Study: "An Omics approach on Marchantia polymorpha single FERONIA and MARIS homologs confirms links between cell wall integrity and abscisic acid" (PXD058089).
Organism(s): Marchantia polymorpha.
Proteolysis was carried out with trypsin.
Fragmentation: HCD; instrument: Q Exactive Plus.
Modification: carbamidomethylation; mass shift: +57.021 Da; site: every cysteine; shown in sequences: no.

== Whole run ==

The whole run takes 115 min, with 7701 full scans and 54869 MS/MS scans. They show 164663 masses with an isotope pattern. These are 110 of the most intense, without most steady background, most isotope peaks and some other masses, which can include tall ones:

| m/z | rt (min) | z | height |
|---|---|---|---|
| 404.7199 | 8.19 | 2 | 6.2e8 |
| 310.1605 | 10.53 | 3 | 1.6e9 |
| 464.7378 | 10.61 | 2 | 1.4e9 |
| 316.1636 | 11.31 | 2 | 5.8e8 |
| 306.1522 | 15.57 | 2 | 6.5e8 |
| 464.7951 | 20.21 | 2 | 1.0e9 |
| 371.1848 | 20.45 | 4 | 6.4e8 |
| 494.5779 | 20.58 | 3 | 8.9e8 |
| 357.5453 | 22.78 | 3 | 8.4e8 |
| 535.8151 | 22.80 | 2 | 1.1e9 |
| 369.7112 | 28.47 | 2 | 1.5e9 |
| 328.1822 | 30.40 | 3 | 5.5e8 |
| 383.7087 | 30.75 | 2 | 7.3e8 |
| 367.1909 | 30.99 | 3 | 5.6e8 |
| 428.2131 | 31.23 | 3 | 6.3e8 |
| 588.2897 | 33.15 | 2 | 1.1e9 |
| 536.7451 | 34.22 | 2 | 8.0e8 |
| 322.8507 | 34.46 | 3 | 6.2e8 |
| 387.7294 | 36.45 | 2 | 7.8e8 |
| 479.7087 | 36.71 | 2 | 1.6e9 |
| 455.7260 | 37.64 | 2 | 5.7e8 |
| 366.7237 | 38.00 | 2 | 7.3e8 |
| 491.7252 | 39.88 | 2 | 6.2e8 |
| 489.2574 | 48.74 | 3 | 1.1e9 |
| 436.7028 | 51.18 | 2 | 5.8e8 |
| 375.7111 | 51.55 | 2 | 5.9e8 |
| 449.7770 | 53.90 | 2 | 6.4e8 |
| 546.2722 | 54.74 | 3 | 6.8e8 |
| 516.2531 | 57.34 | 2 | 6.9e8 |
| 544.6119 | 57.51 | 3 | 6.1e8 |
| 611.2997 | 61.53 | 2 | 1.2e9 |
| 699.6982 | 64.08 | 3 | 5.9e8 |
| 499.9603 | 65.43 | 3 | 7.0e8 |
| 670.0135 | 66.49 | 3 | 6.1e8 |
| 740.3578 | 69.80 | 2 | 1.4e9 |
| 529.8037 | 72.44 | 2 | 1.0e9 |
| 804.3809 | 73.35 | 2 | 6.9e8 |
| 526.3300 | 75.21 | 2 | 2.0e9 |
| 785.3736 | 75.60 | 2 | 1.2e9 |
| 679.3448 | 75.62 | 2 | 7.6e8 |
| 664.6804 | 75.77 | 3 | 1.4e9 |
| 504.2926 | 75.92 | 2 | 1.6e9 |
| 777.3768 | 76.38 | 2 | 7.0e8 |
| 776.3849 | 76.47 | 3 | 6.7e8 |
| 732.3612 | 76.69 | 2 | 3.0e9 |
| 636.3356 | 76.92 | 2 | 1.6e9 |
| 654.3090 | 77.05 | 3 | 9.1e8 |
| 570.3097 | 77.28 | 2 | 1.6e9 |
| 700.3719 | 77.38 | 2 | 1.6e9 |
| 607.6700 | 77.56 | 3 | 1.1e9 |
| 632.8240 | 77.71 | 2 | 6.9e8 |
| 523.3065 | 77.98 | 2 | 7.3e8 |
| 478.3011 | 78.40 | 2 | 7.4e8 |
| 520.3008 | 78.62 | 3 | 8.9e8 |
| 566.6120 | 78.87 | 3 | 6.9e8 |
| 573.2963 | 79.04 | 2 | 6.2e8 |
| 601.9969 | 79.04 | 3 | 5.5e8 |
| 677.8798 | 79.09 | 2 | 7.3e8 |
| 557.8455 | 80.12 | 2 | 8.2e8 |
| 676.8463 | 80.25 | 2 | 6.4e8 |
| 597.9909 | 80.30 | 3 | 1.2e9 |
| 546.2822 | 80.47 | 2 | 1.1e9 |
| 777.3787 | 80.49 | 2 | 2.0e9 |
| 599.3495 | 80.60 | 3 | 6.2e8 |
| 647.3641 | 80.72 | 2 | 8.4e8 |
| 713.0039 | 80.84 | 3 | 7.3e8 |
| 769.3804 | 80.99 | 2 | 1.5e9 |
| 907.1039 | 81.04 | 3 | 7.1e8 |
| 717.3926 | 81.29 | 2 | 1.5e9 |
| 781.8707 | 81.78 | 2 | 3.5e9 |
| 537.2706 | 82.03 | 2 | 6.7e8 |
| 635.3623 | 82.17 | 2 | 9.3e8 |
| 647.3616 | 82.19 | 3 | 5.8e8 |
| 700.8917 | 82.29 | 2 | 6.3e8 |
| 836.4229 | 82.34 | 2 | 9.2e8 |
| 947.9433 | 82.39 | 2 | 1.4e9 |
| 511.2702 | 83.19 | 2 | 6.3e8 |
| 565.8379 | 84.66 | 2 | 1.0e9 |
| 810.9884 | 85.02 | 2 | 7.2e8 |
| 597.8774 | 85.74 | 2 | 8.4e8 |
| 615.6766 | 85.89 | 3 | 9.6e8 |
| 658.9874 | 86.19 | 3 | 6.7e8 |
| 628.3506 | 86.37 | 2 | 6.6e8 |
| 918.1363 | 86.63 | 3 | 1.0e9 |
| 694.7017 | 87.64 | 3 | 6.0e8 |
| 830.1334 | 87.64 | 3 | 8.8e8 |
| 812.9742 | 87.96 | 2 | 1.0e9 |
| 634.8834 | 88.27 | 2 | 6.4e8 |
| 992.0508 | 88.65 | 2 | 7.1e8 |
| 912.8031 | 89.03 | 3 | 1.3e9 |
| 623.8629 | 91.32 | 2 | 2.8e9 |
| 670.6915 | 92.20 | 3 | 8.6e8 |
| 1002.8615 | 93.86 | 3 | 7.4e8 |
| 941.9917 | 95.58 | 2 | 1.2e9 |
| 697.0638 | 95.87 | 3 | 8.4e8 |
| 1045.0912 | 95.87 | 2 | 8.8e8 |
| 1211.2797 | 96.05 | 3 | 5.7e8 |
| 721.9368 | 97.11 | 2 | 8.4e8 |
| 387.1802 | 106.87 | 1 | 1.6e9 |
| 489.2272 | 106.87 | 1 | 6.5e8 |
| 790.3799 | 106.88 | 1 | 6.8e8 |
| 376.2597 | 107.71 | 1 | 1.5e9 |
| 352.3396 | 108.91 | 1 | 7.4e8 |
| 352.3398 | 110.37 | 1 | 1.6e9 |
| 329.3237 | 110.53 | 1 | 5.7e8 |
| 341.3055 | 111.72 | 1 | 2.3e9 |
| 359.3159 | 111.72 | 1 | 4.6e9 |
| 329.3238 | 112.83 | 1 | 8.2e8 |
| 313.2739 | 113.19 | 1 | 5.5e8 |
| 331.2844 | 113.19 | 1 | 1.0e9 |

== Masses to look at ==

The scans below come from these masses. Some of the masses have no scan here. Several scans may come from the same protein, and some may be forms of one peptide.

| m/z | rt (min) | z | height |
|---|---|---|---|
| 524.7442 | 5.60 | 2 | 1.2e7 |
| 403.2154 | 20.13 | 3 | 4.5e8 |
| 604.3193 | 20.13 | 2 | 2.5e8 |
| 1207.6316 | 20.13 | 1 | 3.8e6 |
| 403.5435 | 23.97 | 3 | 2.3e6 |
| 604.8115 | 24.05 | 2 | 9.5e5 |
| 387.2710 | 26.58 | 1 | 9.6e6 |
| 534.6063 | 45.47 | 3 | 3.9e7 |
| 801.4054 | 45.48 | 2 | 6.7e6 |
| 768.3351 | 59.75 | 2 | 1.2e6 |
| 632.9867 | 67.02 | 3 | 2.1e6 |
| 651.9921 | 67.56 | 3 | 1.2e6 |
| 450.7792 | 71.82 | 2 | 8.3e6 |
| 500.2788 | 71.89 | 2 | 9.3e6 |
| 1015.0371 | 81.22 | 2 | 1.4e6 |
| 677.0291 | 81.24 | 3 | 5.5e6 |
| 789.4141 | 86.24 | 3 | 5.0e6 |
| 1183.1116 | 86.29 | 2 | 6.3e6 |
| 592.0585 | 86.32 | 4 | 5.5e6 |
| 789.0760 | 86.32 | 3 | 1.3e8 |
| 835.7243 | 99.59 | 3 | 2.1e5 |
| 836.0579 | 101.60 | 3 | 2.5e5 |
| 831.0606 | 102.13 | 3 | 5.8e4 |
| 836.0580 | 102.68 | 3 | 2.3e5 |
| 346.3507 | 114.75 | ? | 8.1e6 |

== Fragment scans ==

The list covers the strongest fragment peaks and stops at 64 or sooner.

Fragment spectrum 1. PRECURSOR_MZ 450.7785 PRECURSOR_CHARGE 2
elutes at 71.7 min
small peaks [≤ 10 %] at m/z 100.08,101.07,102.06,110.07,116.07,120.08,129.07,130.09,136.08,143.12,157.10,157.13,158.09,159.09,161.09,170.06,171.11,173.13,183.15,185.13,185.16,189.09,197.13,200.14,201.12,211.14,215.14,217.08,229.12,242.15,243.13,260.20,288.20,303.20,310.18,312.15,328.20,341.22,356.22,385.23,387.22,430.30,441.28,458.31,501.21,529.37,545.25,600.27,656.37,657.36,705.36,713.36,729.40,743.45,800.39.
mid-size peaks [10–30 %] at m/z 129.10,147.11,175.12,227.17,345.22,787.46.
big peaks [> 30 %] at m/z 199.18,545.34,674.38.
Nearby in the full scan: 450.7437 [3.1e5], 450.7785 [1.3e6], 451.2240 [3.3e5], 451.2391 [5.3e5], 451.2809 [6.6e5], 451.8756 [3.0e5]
Labelled peaks: imm. E = 102.06 | LG-CO internal = 143.12 | y1-NH3+ = 158.09 | LG internal = 171.11 | SL-CO internal = 173.13 | y1+ = 175.12 | ES-CO internal = 189.09 | a2+ = 199.18 | SL internal = 201.12 | LE-CO internal = 215.14 | ES internal = 217.08 | b2+ = 227.17 | LE internal = 243.13 | y2+ = 288.20 | y3-NH3+ = 328.20 | y3+ = 345.22 | b3+ = 356.22 | y7-H2O++ = 385.23 | y4-NH3+ = 441.28 | y4+ = 458.31 | y5+ = 545.34 | y6-H2O+ = 656.37 | y6+ = 674.38 | y7+ = 787.46
Shortlist: {"LLESLGLR": 0.99}
Source protein: Uncharacterized protein (Mp_6g07600, A0AAF6BPK4)

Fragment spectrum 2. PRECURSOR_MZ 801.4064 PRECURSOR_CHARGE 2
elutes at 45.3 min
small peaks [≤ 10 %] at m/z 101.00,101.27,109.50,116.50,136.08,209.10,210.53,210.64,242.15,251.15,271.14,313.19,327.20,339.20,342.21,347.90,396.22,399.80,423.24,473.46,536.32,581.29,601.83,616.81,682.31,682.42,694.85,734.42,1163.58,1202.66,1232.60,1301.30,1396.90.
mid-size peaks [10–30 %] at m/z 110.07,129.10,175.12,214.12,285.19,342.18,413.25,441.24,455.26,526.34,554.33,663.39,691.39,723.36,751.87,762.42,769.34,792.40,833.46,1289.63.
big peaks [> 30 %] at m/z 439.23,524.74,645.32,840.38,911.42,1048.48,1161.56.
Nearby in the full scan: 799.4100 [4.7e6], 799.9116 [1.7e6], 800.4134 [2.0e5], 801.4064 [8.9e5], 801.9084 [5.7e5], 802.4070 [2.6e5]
Labelled peaks: imm. H = 110.07 | a2+ = 129.10 | imm. Y = 136.08 | y1+ = 175.12 | HA internal = 209.10 | b3+ = 214.12 | LH internal = 251.15 | GGVG internal = 271.14 | a4+ = 285.19 | b4+ = 313.19 | a6+ = 413.25 | b6-H2O+ = 423.24 | y3+ = 439.23 | b6+ = 441.24 | y9++ = 524.74 | a7+ = 526.34 | b7-H2O+ = 536.32 | b7+ = 554.33 | y10++ = 581.29 | y11++ = 616.81 | y12++ = 645.32 | a8+ = 663.39 | y5+ = 682.31 | b8+ = 691.39 | y13++ = 694.85 | y14++ = 723.36 | y15++ = 751.87 | b9+ = 762.42 | y6+ = 769.34 | prec-H2O++ = 792.40 | b10+ = 833.46 | y7+ = 840.38 | y8+ = 911.42 | y9+ = 1048.48 | y10+ = 1161.56 | b13+ = 1163.58 | y11+ = 1232.60 | y12+ = 1289.63
Shortlist: {"VGGVGALHAASQDTYR": 0.99}
Source protein: Uncharacterized protein (AXG93_2587s1170, A0A176WSZ5)

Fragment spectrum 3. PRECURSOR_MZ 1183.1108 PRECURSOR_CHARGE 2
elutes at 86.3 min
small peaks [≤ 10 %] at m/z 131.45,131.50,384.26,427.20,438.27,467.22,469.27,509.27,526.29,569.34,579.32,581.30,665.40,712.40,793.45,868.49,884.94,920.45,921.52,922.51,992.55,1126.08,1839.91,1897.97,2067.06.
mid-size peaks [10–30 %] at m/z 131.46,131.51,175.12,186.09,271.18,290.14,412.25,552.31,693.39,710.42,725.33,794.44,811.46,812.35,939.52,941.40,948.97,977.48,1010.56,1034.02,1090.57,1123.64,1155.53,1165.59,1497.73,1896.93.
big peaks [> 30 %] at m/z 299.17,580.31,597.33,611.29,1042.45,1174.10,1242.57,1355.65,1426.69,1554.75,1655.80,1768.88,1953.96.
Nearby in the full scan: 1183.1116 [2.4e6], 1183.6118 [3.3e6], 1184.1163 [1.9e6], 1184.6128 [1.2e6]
Labelled peaks: y1+ = 175.12 | b2+ = 186.09 | a3+ = 271.18 | y2+ = 290.14 | b3+ = 299.17 | a4+ = 384.26 | b4+ = 412.25 | y3+ = 427.20 | b5+ = 469.27 | b6-NH3+ = 509.27 | b6+ = 526.29 | a7+ = 569.34 | b7-H2O+ = 579.32 | b7-NH3+ = 580.31 | b7+ = 597.33 | y5+ = 611.29 | b8-NH3+ = 693.39 | b8+ = 710.42 | y6+ = 725.33 | b9-H2O+ = 793.45 | b9-NH3+ = 794.44 | b9+ = 811.46 | y7+ = 812.35 | b10+ = 868.49 | y17++ = 884.94 | b11-H2O+ = 921.52 | b11+ = 939.52 | y8+ = 941.40 | y19++ = 948.97 | y20++ = 977.48 | b12-H2O+ = 992.55 | b12+ = 1010.56 | y21++ = 1034.02 | y9+ = 1042.45 | y22++ = 1090.57 | b13+ = 1123.64 | y23++ = 1126.08 | y10+ = 1155.53 | prec-H2O++ = 1174.10 | y11+ = 1242.57 | y12+ = 1355.65 | y13+ = 1426.69 | y14+ = 1497.73 | y15+ = 1554.75 | y16+ = 1655.80 | y17+ = 1768.88 | y18+ = 1839.91 | y19+ = 1896.93 | y20+ = 1953.96
Shortlist: {"NALLGGALTGAALSLTESNPSHDR": 0.99}
Source protein: Uncharacterized protein (AXG93_2587s1170, A0A176WSZ5)

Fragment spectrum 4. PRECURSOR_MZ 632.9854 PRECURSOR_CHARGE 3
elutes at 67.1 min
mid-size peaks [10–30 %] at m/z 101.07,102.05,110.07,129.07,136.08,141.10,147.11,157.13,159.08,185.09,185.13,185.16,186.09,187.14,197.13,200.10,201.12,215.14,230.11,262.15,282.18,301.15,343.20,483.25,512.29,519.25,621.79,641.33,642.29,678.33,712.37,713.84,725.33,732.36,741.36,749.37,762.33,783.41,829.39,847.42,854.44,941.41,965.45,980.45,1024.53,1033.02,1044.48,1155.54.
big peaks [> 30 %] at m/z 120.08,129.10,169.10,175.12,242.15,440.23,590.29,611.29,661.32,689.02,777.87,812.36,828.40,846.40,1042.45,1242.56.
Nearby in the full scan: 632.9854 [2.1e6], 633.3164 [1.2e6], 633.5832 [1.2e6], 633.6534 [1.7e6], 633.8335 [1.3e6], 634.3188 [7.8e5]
Relative to scan 3, this peptide measures about 468.27 Da lighter. Recurring here: scan 3's y1+, y5+, y6+, y7+, y8+, y9+, y10+ and y11+. Shifted by that mass: scan 3's b7+ to 129.07 (b2+ here), b8+ to 242.15 (b3+ here), b9+ to 343.20 (b4+ here).
Labelled peaks: a2+ = 101.07 | imm. E = 102.05 | imm. H = 110.07 | b2+ = 129.07 | y1+ = 175.12 | GAA internal = 200.10 | TGA internal = 230.11 | b3+ = 242.15 | TGAA internal = 301.15 | b4+ = 343.20 | y5+ = 611.29 | y11++ = 621.79 | y12++ = 678.33 | y13++ = 713.84 | y6+ = 725.33 | y14++ = 749.37 | y15++ = 777.87 | y7+ = 812.36 | y16++ = 828.40 | y8+ = 941.41 | y9+ = 1042.45 | y10+ = 1155.54 | y11+ = 1242.56
Shortlist: {"GALTGAALSLTESNPSHDR": 0.99}
Source protein: Uncharacterized protein (AXG93_2587s1170, A0A176WSZ5)

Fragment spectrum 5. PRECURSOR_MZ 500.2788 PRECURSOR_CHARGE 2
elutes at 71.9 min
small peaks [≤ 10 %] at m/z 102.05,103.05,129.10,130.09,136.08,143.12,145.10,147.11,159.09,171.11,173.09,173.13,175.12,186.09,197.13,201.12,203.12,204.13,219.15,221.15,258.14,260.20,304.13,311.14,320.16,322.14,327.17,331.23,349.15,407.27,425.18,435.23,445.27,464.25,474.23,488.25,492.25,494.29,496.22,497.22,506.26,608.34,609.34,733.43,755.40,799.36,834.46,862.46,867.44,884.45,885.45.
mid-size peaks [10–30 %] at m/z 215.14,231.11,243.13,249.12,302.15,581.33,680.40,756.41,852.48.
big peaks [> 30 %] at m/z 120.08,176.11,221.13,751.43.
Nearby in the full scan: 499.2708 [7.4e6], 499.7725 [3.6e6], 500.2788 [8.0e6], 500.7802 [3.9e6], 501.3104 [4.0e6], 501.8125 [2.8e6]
Labelled peaks: imm. F = 120.08 | y1-H2O+ = 129.10 | y1-NH3+ = 130.09 | AV-CO internal = 143.12 | TA-CO internal = 145.10 | y1+ = 147.11 | AV internal = 171.11 | TA internal = 173.09 | a2+ = 221.13 | b2-H2O+ = 231.11 | b2+ = 249.12 | AVS internal = 258.14 | y2+ = 260.20 | b3-H2O+ = 302.15 | SSF-H2O internal = 304.13 | b3+ = 320.16 | SSF internal = 322.14 | y3+ = 407.27 | SSFI internal = 435.23 | b5-H2O+ = 488.25 | y4+ = 494.29 | b5+ = 506.26 | y5+ = 581.33 | y6+ = 680.40 | y7-H2O+ = 733.43 | y7+ = 751.43 | y8+ = 852.48
Shortlist: {"FTAVSSFIK": 0.99}
Source protein: Uncharacterized protein (Mp_6g07600, A0AAF6BPK4)

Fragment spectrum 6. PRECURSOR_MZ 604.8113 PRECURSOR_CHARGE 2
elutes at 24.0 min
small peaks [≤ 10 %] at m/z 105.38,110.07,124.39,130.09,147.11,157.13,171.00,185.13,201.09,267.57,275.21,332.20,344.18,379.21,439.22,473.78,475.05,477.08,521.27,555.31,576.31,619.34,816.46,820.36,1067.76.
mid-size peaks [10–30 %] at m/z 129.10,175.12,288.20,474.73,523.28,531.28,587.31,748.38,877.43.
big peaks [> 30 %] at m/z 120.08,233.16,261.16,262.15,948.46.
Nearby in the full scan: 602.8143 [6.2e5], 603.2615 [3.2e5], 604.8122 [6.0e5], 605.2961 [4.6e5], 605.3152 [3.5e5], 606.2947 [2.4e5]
Labelled peaks: imm. F = 120.08 | y1-H2O+ = 129.10 | y1-NH3+ = 130.09 | y1+ = 147.11 | LA-CO internal = 157.13 | LA internal = 185.13 | AQ(deam) internal = 201.09 | a2+ = 233.16 | b2+ = 261.16 | y2+ = 275.21 | b3+ = 332.20 | y7++ = 439.22 | y8++ = 474.73 | y9++ = 531.28 | y5+ = 619.34 | y6+ = 748.38 | b7+ = 820.36 | y7+ = 877.43 | y8+ = 948.46
Shortlist: {"FLAQ(deam)EETNKK": 0.99}
Source protein: Uncharacterized protein (AXG93_2587s1170, A0A176WSZ5)

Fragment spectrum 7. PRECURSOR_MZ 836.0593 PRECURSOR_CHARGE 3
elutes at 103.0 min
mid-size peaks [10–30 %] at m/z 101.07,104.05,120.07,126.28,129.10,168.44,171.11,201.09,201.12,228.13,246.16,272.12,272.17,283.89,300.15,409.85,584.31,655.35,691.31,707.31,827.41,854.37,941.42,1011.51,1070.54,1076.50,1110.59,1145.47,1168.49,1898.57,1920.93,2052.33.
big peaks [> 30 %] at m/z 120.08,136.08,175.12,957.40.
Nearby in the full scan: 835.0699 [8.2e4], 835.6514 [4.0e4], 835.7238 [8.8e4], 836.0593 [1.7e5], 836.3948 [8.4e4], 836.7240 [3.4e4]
Labelled peaks: imm. Q = 101.07 | imm. M = 104.05 | imm. Y = 136.08 | y1+ = 175.12 | b2+ = 201.09 | VQ internal = 228.13 | y2+ = 246.16 | b3+ = 300.15 | y6+ = 707.31 | y8+ = 957.40 | b10+ = 1011.51 | b11+ = 1110.59 | y10+ = 1145.47
Shortlist: {"EAVQWGLVAGVYSGMSYGM(ox)QEAR picked at isotope +1": 0.55, "EAVQWGLVAGVYSGM(ox)SYGMQEAR picked at isotope +1": 0.30}
These differ only in where the modification sits.
Source protein: Uncharacterized protein (AXG93_2587s1170, A0A176WSZ5)

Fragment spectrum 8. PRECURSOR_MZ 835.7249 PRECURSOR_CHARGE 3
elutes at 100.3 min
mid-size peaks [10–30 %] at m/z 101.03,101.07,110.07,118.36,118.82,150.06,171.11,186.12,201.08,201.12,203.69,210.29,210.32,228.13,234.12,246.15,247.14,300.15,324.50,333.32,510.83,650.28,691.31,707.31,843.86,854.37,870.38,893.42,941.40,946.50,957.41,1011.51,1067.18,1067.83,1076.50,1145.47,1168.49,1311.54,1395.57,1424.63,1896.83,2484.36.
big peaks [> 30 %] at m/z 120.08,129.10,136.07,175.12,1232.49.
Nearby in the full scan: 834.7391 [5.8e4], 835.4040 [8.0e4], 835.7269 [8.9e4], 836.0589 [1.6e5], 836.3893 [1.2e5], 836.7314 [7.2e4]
Labelled peaks: imm. Q = 101.07 | imm. Y = 136.07 | y1+ = 175.12 | b2+ = 201.08 | VAG internal = 228.13 | y2+ = 246.15 | b3+ = 300.15 | y5+ = 650.28 | y6+ = 707.31 | y7+ = 870.38 | y8+ = 957.41 | b10+ = 1011.51 | y10+ = 1145.47 | y11-CH4SO+ = 1168.49 | y11+ = 1232.49 | y12+ = 1395.57
Shortlist: {"EAVQWGLVAGVYSGMSYGM(ox)QEAR": 0.95}
Source protein: Uncharacterized protein (AXG93_2587s1170, A0A176WSZ5)

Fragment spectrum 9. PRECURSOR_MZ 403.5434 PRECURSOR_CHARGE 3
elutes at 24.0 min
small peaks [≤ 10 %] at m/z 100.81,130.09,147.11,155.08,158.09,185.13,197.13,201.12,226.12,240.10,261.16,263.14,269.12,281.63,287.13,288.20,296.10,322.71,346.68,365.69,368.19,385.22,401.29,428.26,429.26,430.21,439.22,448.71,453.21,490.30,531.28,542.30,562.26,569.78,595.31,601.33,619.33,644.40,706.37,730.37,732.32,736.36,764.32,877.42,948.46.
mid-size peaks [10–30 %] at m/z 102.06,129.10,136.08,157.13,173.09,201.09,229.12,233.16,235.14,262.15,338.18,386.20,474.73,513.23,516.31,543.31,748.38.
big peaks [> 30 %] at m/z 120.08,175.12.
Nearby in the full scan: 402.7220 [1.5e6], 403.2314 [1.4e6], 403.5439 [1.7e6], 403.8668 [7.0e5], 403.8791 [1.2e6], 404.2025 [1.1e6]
Same neutral mass as scan 6, at another charge and at about the same time. Shared peaks include scan 6's y1+, y5+, y6+, y7+, y7++, y8+, y8++ and y9++.
Labelled peaks: imm. E = 102.06 | imm. F = 120.08 | y1-H2O+ = 129.10 | y1-NH3+ = 130.09 | y1+ = 147.11 | a2+ = 233.16 | b2+ = 261.16 | y6-H2O++ = 365.69 | y7-H2O++ = 430.21 | y7++ = 439.22 | y8++ = 474.73 | y4+ = 490.30 | y9++ = 531.28 | y5-H2O+ = 601.33 | y5+ = 619.33 | y6-H2O+ = 730.37 | y6+ = 748.38 | y7+ = 877.42 | y8+ = 948.46
Shortlist: {"FLAQ(deam)EETNKK": 0.99}
Source protein: Uncharacterized protein (AXG93_2587s1170, A0A176WSZ5)

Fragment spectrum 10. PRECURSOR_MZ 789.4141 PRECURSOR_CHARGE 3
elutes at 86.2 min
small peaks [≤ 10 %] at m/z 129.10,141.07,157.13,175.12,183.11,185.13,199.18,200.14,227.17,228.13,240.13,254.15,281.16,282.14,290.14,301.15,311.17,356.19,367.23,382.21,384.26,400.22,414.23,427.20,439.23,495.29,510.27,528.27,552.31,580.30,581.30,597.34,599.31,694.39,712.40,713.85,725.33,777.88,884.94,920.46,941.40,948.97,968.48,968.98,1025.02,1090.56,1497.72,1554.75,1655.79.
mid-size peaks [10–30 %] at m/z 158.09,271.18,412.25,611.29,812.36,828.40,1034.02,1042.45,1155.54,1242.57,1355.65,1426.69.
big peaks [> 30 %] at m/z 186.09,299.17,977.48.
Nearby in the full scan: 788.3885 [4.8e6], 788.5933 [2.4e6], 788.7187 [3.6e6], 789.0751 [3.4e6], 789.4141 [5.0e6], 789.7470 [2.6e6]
Labelled peaks: AL-CO internal = 157.13 | a2+ = 158.09 | y1+ = 175.12 | AL internal = 185.13 | b2+ = 186.09 | LL-CO internal = 199.18 | LL internal = 227.17 | LGG internal = 228.13 | a3+ = 271.18 | b3-H2O+ = 281.16 | b3-NH3+ = 282.14 | y2+ = 290.14 | b3+ = 299.17 | TGAA internal = 301.15 | a4+ = 384.26 | b4+ = 412.25 | y3+ = 427.20 | b7-NH3+ = 580.30 | b7+ = 597.34 | y5+ = 611.29 | y13++ = 713.85 | y6+ = 725.33 | y15++ = 777.88 | y7+ = 812.36 | y16++ = 828.40 | y17++ = 884.94 | y18++ = 920.46 | y8+ = 941.40 | y19++ = 948.97 | y20-H2O++ = 968.48 | y20-NH3++ = 968.98 | y20++ = 977.48 | y21-H2O++ = 1025.02 | y21++ = 1034.02 | y9+ = 1042.45 | y22++ = 1090.56 | y10+ = 1155.54 | y11+ = 1242.57 | y12+ = 1355.65 | y13+ = 1426.69 | y14+ = 1497.72 | y15+ = 1554.75 | y16+ = 1655.79
Shortlist: {"NALLGGALTGAALSLTESNPSHDR picked at isotope +1": 0.90}
Source protein: Uncharacterized protein (AXG93_2587s1170, A0A176WSZ5)

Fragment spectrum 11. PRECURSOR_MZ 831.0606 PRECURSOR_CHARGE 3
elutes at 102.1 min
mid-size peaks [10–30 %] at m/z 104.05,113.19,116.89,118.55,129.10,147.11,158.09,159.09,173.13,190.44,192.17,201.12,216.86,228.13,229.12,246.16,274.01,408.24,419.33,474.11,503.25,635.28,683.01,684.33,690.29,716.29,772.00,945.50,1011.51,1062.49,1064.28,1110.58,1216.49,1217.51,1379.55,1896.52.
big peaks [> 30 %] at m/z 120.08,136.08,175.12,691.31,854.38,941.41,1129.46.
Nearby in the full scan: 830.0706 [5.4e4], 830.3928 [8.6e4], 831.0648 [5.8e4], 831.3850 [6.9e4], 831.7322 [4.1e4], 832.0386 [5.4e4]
Labelled peaks: imm. M = 104.05 | imm. Y = 136.08 | y1-NH3+ = 158.09 | imm. W = 159.09 | y1+ = 175.12 | VQ internal = 228.13 | y2+ = 246.16 | y4+ = 503.25 | y12++ = 690.29 | y6+ = 691.31 | y7+ = 854.38 | y8+ = 941.41 | b10+ = 1011.51 | b11+ = 1110.58 | y10+ = 1129.46 | y11+ = 1216.49 | y12+ = 1379.55
Shortlist: {"EAVQWGLVAGVYSGMSYGMQEAR picked at isotope +2": 0.90}
Source protein: Uncharacterized protein (AXG93_2587s1170, A0A176WSZ5)

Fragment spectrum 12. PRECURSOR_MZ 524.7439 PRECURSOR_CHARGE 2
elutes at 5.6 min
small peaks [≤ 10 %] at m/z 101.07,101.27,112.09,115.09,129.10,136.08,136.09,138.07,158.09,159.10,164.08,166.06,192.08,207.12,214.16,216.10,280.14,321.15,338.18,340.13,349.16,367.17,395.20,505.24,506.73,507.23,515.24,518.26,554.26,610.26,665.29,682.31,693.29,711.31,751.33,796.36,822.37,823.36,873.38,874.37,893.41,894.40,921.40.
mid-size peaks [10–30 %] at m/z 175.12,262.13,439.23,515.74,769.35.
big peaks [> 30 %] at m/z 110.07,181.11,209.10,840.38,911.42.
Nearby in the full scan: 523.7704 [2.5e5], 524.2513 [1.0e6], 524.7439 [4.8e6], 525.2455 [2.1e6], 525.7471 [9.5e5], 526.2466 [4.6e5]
Against scan 2, the neutral mass is about 553.32 Da lighter. Recurring here: scan 2's y1+, y3+, y5+, y6+, y7+ and y8+. Moved by the same mass: that scan's b9+ to 209.10 (b2+ here), b10+ to 280.14 (b3+ here), b13+ to 610.26 (b6+ here).
Labelled peaks: imm. Q = 101.07 | imm. H = 110.07 | imm. R-NH3 = 112.09 | imm. Y = 136.08 | y1-NH3+ = 158.09 | y1+ = 175.12 | a2+ = 181.11 | b2+ = 209.10 | SQ internal = 216.10 | b3-H2O+ = 262.13 | b3+ = 280.14 | y2-NH3+ = 321.15 | y2+ = 338.18 | b4-H2O+ = 349.16 | b4+ = 367.17 | y3+ = 439.23 | prec-H2O++ = 515.74 | y4+ = 554.26 | b6+ = 610.26 | y5-NH3+ = 665.29 | y5+ = 682.31 | b7-H2O+ = 693.29 | b7+ = 711.31 | y6-H2O+ = 751.33 | y6+ = 769.35 | y7-H2O+ = 822.37 | y7-NH3+ = 823.36 | y7+ = 840.38 | b8+ = 874.37 | y8-H2O+ = 893.41 | y8-H2O+ 13C = 894.40 | y8+ = 911.42
Shortlist: {"HAASQDTYR": 0.99}
Source protein: Uncharacterized protein (AXG93_2587s1170, A0A176WSZ5)

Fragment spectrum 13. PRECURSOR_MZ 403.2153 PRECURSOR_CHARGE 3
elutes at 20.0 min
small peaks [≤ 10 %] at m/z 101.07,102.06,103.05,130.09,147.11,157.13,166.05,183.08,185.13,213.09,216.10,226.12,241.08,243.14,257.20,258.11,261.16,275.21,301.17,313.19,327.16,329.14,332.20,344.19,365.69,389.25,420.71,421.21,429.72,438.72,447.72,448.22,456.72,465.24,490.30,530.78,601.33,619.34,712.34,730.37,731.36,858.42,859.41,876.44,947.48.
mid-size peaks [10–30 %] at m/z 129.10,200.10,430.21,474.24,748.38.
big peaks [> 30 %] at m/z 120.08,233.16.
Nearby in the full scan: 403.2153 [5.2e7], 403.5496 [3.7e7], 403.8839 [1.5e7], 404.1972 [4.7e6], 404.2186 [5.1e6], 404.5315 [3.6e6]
Compared with scan 6, the neutral mass is about 0.98 Da lighter. Recurring here: that scan's b2+, b3+, y1+, y2+, y5+ and y6+. Moved by the same mass, divided by the ion's charge: that scan's y7+ to 876.44, y7++ to 438.72, y8+ to 947.48, y8++ to 474.24, y9++ to 530.78.
Labelled peaks: imm. Q = 101.07 | imm. E = 102.06 | imm. F = 120.08 | y1-H2O+ = 129.10 | y1-NH3+ = 130.09 | y1+ = 147.11 | LA-CO internal = 157.13 | LA internal = 185.13 | AQ internal = 200.10 | TN internal = 216.10 | a2+ = 233.16 | NK internal = 243.14 | y2-H2O+ = 257.20 | QE internal = 258.11 | b2+ = 261.16 | y2+ = 275.21 | y5-H2O++ = 301.17 | LAQ internal = 313.19 | AQE internal = 329.14 | b3+ = 332.20 | TNK internal = 344.19 | y6-H2O++ = 365.69 | y3+ = 389.25 | y7-H2O++ = 429.72 | y7-NH3++ = 430.21 | y7++ = 438.72 | y8-H2O++ = 465.24 | y8++ = 474.24 | y4+ = 490.30 | y9++ = 530.78 | y5-H2O+ = 601.33 | y5+ = 619.34 | y6-H2O+ = 730.37 | y6-NH3+ = 731.36 | y6+ = 748.38 | y7-H2O+ = 858.42 | y7-NH3+ = 859.41 | y7+ = 876.44 | y8+ = 947.48
Shortlist: {"FLAQEETNKK": 0.99}
Source protein: Uncharacterized protein (AXG93_2587s1170, A0A176WSZ5)

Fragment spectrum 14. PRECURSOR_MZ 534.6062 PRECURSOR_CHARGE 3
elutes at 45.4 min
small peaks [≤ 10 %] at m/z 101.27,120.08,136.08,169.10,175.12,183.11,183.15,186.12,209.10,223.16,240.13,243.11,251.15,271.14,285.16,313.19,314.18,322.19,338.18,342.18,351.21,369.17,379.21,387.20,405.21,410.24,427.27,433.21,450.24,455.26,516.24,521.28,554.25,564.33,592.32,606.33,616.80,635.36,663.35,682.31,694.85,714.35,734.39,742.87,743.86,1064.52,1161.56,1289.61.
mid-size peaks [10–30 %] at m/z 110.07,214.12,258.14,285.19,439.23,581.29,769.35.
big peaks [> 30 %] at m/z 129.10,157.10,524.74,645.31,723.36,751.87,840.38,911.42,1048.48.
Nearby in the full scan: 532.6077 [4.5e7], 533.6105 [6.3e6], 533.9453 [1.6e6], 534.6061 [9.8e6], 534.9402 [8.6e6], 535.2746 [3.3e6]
Same neutral mass as scan 2, at another charge and at about the same time. Recurring here: scan 2's y10+, y10++, y11++, y12+, y12++, y13++, y14++ and y15++.
Labelled peaks: imm. H = 110.07 | a2+ = 129.10 | imm. Y = 136.08 | b2+ = 157.10 | y1+ = 175.12 | a3+ = 186.12 | HA internal = 209.10 | b3+ = 214.12 | LH-CO internal = 223.16 | LH internal = 251.15 | GGVG internal = 271.14 | GVGA internal = 285.16 | a4+ = 285.19 | b4+ = 313.19 | ALH internal = 322.19 | y2+ = 338.18 | GALH internal = 379.21 | y3+ = 439.23 | y9++ = 524.74 | y4+ = 554.25 | y10++ = 581.29 | y11++ = 616.80 | y12++ = 645.31 | y5+ = 682.31 | y13++ = 694.85 | b15++ = 714.35 | y14++ = 723.36 | y15-H2O++ = 742.87 | y15++ = 751.87 | y6+ = 769.35 | y7+ = 840.38 | y8+ = 911.42 | y9+ = 1048.48 | y10+ = 1161.56 | y12+ = 1289.61
Shortlist: {"VGGVGALHAASQDTYR": 0.99}
Source protein: Uncharacterized protein (AXG93_2587s1170, A0A176WSZ5)

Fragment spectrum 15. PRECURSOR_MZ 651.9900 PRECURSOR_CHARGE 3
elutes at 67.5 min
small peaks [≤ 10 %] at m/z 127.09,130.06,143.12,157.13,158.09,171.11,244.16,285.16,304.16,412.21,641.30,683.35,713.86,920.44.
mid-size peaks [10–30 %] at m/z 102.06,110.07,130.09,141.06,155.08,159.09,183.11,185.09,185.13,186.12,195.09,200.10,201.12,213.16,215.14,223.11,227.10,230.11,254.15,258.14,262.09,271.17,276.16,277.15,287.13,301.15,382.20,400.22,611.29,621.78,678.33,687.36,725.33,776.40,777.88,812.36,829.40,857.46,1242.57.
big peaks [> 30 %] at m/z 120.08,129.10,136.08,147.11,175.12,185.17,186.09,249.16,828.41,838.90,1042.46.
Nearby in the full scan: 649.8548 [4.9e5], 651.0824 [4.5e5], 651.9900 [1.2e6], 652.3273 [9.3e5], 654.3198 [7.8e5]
Against scan 4, this peptide measures about 57.01 Da heavier. Shared peaks include that scan's y7+, y9+, y11+, y11++, y12++, y13++, y15++ and y16++. Shifted by that mass: scan 4's b4+ to 400.22 (b5+ here).
Labelled peaks: imm. E = 102.06 | imm. H = 110.07 | a3+ = 158.09 | y1+ = 175.12 | b3+ = 186.09 | GAA internal = 200.10 | TGA internal = 230.11 | TGAA internal = 301.15 | b5-H2O+ = 382.20 | b5+ = 400.22 | y5+ = 611.29 | y11++ = 621.78 | y12++ = 678.33 | y13++ = 713.86 | y6+ = 725.33 | y15++ = 777.88 | y7+ = 812.36 | y16++ = 828.41 | y9+ = 1042.46 | y11+ = 1242.57
Shortlist: {"GGALTGAALSLTESNPSHDR": 0.99}
Source protein: Uncharacterized protein (AXG93_2587s1170, A0A176WSZ5)

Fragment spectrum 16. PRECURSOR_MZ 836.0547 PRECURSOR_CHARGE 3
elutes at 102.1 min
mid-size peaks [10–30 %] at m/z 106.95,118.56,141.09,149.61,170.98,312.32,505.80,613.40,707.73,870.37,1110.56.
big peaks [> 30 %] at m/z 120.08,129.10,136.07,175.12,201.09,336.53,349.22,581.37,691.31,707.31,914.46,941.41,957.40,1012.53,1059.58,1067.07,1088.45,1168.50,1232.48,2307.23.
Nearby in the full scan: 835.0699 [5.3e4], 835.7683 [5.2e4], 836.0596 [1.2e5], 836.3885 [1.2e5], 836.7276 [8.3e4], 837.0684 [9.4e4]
Labelled peaks: imm. Y = 136.07 | y1+ = 175.12 | b2+ = 201.09 | y6+ = 707.31 | y7+ = 870.37 | y8+ = 957.40 | y9+ = 1088.45 | y11-CH4SO+ = 1168.50 | y11+ = 1232.48
Shortlist: {"EAVQWGLVAGVYSGMSYGM(ox)QEAR picked at isotope +1": 0.85}
Source protein: Uncharacterized protein (AXG93_2587s1170, A0A176WSZ5)

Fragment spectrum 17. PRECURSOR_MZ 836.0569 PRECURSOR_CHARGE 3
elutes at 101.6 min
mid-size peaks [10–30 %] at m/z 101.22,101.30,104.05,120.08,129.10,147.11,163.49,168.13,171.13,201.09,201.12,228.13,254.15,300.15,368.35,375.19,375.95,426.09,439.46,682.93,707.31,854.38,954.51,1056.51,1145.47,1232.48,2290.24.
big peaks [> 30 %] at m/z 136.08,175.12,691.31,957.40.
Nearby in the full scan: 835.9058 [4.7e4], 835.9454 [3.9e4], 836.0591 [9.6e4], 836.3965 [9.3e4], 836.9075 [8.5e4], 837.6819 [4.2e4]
Labelled peaks: imm. M = 104.05 | imm. Y = 136.08 | y1+ = 175.12 | b2+ = 201.09 | VQ internal = 228.13 | b3+ = 300.15 | y3+ = 375.19 | y6+ = 707.31 | b9+ = 954.51 | y8+ = 957.40 | y10+ = 1145.47 | y11+ = 1232.48
Shortlist: {"EAVQWGLVAGVYSGMSYGM(ox)QEAR picked at isotope +1": 0.50, "EAVQWGLVAGVYSGM(ox)SYGMQEAR picked at isotope +1": 0.40}
These differ only in where the modification sits.
Source protein: Uncharacterized protein (AXG93_2587s1170, A0A176WSZ5)

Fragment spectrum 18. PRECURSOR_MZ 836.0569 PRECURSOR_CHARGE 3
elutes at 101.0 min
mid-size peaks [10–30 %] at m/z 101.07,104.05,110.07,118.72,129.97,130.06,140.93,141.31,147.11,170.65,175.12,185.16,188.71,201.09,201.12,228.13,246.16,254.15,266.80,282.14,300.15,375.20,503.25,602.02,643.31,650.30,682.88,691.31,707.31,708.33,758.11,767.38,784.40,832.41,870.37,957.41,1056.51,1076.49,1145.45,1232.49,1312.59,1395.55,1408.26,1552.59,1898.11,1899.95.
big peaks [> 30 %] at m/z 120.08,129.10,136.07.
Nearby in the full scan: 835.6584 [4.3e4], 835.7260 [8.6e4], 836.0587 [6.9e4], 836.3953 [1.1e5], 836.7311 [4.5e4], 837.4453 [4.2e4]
Labelled peaks: imm. Q = 101.07 | imm. M = 104.05 | imm. Y = 136.07 | y1+ = 175.12 | b2+ = 201.09 | VQ internal = 228.13 | y2+ = 246.16 | b3-H2O+ = 282.14 | b3+ = 300.15 | y3+ = 375.20 | y4+ = 503.25 | y6-CH4SO+ = 643.31 | y5+ = 650.30 | y6+ = 707.31 | b7-NH3+ = 767.38 | b7+ = 784.40 | y7+ = 870.37 | y8+ = 957.41 | y10+ = 1145.45 | y11+ = 1232.49 | y12+ = 1395.55
Shortlist: {"EAVQWGLVAGVYSGMSYGM(ox)QEAR picked at isotope +1": 0.99}
Source protein: Uncharacterized protein (AXG93_2587s1170, A0A176WSZ5)

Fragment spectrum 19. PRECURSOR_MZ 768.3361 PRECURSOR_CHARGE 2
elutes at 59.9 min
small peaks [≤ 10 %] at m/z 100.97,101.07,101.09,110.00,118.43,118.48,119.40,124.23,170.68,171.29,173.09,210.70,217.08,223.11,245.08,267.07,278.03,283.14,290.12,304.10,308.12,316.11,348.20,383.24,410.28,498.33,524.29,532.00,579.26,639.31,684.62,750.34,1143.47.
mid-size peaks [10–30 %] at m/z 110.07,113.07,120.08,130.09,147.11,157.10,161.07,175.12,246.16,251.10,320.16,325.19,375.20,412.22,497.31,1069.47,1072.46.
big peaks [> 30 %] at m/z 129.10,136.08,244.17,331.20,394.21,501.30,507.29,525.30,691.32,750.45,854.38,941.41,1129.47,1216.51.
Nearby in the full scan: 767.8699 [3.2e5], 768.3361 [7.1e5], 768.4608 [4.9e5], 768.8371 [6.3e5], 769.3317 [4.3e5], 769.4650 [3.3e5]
Labelled peaks: imm. Q = 101.07 | a2+ = 129.10 | imm. Y = 136.08 | b2+ = 157.10 | y1+ = 175.12 | YS-CO internal = 223.11 | y2+ = 246.16 | YS internal = 251.10 | YSG-H2O internal = 290.12 | YSG internal = 308.12 | b3+ = 320.16 | y3+ = 375.20 | y6+ = 691.32 | y7+ = 854.38 | y8+ = 941.41 | y9+ = 1072.46 | y10+ = 1129.47 | b11-H2O+ = 1143.47 | y11+ = 1216.51
Shortlist: {"GVYSGMSYGMQEAR": 0.99}
Source protein: Uncharacterized protein (AXG93_2587s1170, A0A176WSZ5)

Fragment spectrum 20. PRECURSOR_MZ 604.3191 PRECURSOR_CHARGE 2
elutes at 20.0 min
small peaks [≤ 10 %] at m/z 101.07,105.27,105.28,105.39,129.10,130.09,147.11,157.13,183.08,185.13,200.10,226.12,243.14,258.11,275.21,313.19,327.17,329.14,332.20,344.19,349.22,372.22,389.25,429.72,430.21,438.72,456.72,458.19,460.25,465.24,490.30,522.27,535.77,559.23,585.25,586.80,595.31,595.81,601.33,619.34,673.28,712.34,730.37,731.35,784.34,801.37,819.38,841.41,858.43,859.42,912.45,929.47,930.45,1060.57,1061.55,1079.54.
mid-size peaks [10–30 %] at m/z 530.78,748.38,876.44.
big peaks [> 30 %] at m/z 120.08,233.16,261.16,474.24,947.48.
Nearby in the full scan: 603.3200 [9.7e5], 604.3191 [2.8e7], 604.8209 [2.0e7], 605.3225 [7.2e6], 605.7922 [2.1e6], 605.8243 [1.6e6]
The same neutral mass as scan 13, at another charge and at about the same time. The peaks in common include scan 13's y4+, y5+, y6+, y7+, y7++, y8+, y8++ and y9++.
Labelled peaks: imm. Q = 101.07 | imm. F = 120.08 | y1-H2O+ = 129.10 | y1-NH3+ = 130.09 | y1+ = 147.11 | LA-CO internal = 157.13 | LA internal = 185.13 | AQ internal = 200.10 | a2+ = 233.16 | NK internal = 243.14 | QE internal = 258.11 | b2+ = 261.16 | y2+ = 275.21 | LAQ internal = 313.19 | AQE internal = 329.14 | b3+ = 332.20 | TNK internal = 344.19 | y3-NH3+ = 372.22 | y3+ = 389.25 | y7-H2O++ = 429.72 | y7-NH3++ = 430.21 | y7++ = 438.72 | AQEE internal = 458.19 | b4+ = 460.25 | y8-H2O++ = 465.24 | y8++ = 474.24 | y4+ = 490.30 | y9++ = 530.78 | prec-H2O++ = 595.31 | prec-NH3++ = 595.81 | y5-H2O+ = 601.33 | y5+ = 619.34 | y6-H2O+ = 730.37 | y6+ = 748.38 | b7+ = 819.38 | y7-H2O+ = 858.43 | y7-NH3+ = 859.42 | y7+ = 876.44 | y8-H2O+ = 929.47 | y8-NH3+ = 930.45 | y8+ = 947.48 | y9+ = 1060.57
Shortlist: {"FLAQEETNKK": 0.99}
Source protein: Uncharacterized protein (AXG93_2587s1170, A0A176WSZ5)

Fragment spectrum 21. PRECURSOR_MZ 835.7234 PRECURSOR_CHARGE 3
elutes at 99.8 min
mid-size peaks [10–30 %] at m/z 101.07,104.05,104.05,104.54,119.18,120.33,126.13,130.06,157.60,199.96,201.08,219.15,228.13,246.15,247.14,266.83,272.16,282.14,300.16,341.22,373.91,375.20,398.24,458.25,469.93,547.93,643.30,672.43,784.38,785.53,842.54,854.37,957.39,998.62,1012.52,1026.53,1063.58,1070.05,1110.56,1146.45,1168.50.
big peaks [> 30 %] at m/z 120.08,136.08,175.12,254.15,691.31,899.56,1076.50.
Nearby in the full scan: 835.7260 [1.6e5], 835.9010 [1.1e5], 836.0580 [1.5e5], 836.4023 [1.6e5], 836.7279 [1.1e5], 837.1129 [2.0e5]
Same precursor as scan 8. A modification may sit on another residue here, which would move the fragments between the two sites. Recurring here: scan 8's b2+, b3+, y1+ and y2+.
Labelled peaks: imm. Q = 101.07 | imm. M = 104.05 | imm. Y = 136.08 | y1+ = 175.12 | b2+ = 201.08 | VAG internal = 228.13 | y2+ = 246.15 | a3+ = 272.16 | b3-H2O+ = 282.14 | b3+ = 300.16 | GLVA internal = 341.22 | y3+ = 375.20 | y6+ = 691.31 | b7+ = 784.38 | y7+ = 854.37 | b11+ = 1110.56 | y11-CH4SO+ = 1168.50
Shortlist: {"EAVQWGLVAGVYSGM(ox)SYGMQEAR": 0.85}
Source protein: Uncharacterized protein (AXG93_2587s1170, A0A176WSZ5)

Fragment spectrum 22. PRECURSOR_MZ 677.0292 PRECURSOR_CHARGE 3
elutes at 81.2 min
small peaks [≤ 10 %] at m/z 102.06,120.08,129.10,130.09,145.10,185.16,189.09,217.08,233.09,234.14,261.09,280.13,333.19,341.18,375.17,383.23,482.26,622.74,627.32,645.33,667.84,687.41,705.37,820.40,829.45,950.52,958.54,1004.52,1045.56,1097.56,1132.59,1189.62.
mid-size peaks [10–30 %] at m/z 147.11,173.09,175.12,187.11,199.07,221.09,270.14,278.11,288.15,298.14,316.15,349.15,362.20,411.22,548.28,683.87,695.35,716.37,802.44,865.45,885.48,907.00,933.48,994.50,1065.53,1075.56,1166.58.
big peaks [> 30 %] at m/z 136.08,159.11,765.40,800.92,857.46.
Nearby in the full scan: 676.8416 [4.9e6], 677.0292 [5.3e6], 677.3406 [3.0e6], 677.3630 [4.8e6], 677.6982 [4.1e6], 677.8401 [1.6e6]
Labelled peaks: a1+ = 102.06 | imm. Y = 136.08 | y1+ = 175.12 | a2+ = 189.09 | b2-H2O+ = 199.07 | b2+ = 217.08 | a3+ = 288.15 | b3-H2O+ = 298.14 | b3+ = 316.15 | b4-H2O+ = 411.22 | b5-H2O+ = 482.26 | y12++ = 683.87 | y13++ = 765.40 | y14++ = 800.92 | y15++ = 857.46 | y8+ = 885.48 | y16++ = 907.00 | y17++ = 950.52 | y10+ = 1097.56
Shortlist: {"ESVLAYLRPDPTQAEAIR": 0.99}
Source protein: Uncharacterized protein (Mp_6g07600, A0AAF6BPK4)
Likely interfering peptide: SVTAEGLFWGASK (2+), giving y1+ = 147.11 | b2+ = 187.11 | y2+ = 234.14 | y4+ = 362.20 | y5+ = 548.28 | y6+ = 695.35 | y8+ = 865.45 | y9+ = 994.50 | y10+ = 1065.53 | y11+ = 1166.58

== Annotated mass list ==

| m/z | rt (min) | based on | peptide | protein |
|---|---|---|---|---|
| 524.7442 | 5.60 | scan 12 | HAASQDTYR | Uncharacterized protein (A0A176WSZ5) |
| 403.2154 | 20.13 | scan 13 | FLAQEETNKK | Uncharacterized protein (A0A176WSZ5) |
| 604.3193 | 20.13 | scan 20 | FLAQEETNKK | Uncharacterized protein (A0A176WSZ5) |
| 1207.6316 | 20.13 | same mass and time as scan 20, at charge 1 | FLAQEETNKK | Uncharacterized protein (A0A176WSZ5) |
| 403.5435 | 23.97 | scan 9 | FLAQ(deam)EETNKK | Uncharacterized protein (A0A176WSZ5) |
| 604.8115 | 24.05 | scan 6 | FLAQ(deam)EETNKK | Uncharacterized protein (A0A176WSZ5) |
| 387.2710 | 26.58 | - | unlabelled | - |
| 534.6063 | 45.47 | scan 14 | VGGVGALHAASQDTYR | Uncharacterized protein (A0A176WSZ5) |
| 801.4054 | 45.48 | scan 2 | VGGVGALHAASQDTYR | Uncharacterized protein (A0A176WSZ5) |
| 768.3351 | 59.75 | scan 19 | GVYSGMSYGMQEAR | Uncharacterized protein (A0A176WSZ5) |
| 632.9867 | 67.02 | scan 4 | GALTGAALSLTESNPSHDR | Uncharacterized protein (A0A176WSZ5) |
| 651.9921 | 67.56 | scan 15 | GGALTGAALSLTESNPSHDR | Uncharacterized protein (A0A176WSZ5) |
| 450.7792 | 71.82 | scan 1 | LLESLGLR | Uncharacterized protein (A0AAF6BPK4) |
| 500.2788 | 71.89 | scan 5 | FTAVSSFIK | Uncharacterized protein (A0AAF6BPK4) |
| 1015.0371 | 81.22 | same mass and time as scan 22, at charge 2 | ESVLAYLRPDPTQAEAIR | Uncharacterized protein (A0AAF6BPK4) |
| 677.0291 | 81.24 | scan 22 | ESVLAYLRPDPTQAEAIR | Uncharacterized protein (A0AAF6BPK4) |
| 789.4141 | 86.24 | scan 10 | NALLGGALTGAALSLTESNPSHDR picked at isotope +1 | Uncharacterized protein (A0A176WSZ5) |
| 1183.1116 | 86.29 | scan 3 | NALLGGALTGAALSLTESNPSHDR | Uncharacterized protein (A0A176WSZ5) |
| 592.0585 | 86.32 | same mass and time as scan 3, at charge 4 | NALLGGALTGAALSLTESNPSHDR | Uncharacterized protein (A0A176WSZ5) |
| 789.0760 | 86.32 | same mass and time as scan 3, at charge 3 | NALLGGALTGAALSLTESNPSHDR | Uncharacterized protein (A0A176WSZ5) |
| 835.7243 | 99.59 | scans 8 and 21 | EAVQWGLVAGVYSGMSYGM(ox)QEAR | Uncharacterized protein (A0A176WSZ5) |
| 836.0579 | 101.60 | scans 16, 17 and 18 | EAVQWGLVAGVYSGMSYGM(ox)QEAR picked at isotope +1 | Uncharacterized protein (A0A176WSZ5) |
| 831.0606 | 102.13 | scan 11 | EAVQWGLVAGVYSGMSYGMQEAR picked at isotope +2 | Uncharacterized protein (A0A176WSZ5) |
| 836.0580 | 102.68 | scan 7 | EAVQWGLVAGVYSGMSYGM(ox)QEAR picked at isotope +1 (site uncertain) | Uncharacterized protein (A0A176WSZ5) |
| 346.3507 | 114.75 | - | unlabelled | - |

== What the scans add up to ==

- Scans 1, 5 and 22: 3 peptides of Uncharacterized protein (Mp_6g07600, A0AAF6BPK4). These scans cover residues 242-250, 341-358 and 533-540 of its 701 residues.
- Scans 2, 3, 4, 6, 7, 8, 9, 10, 11, 12, 13, 14, 15, 16, 17, 18, 19, 20 and 21: 8 peptides of Uncharacterized protein (AXG93_2587s1170, A0A176WSZ5). These scans cover residues 36-61, 73-95 and 102-125 of its 147 residues.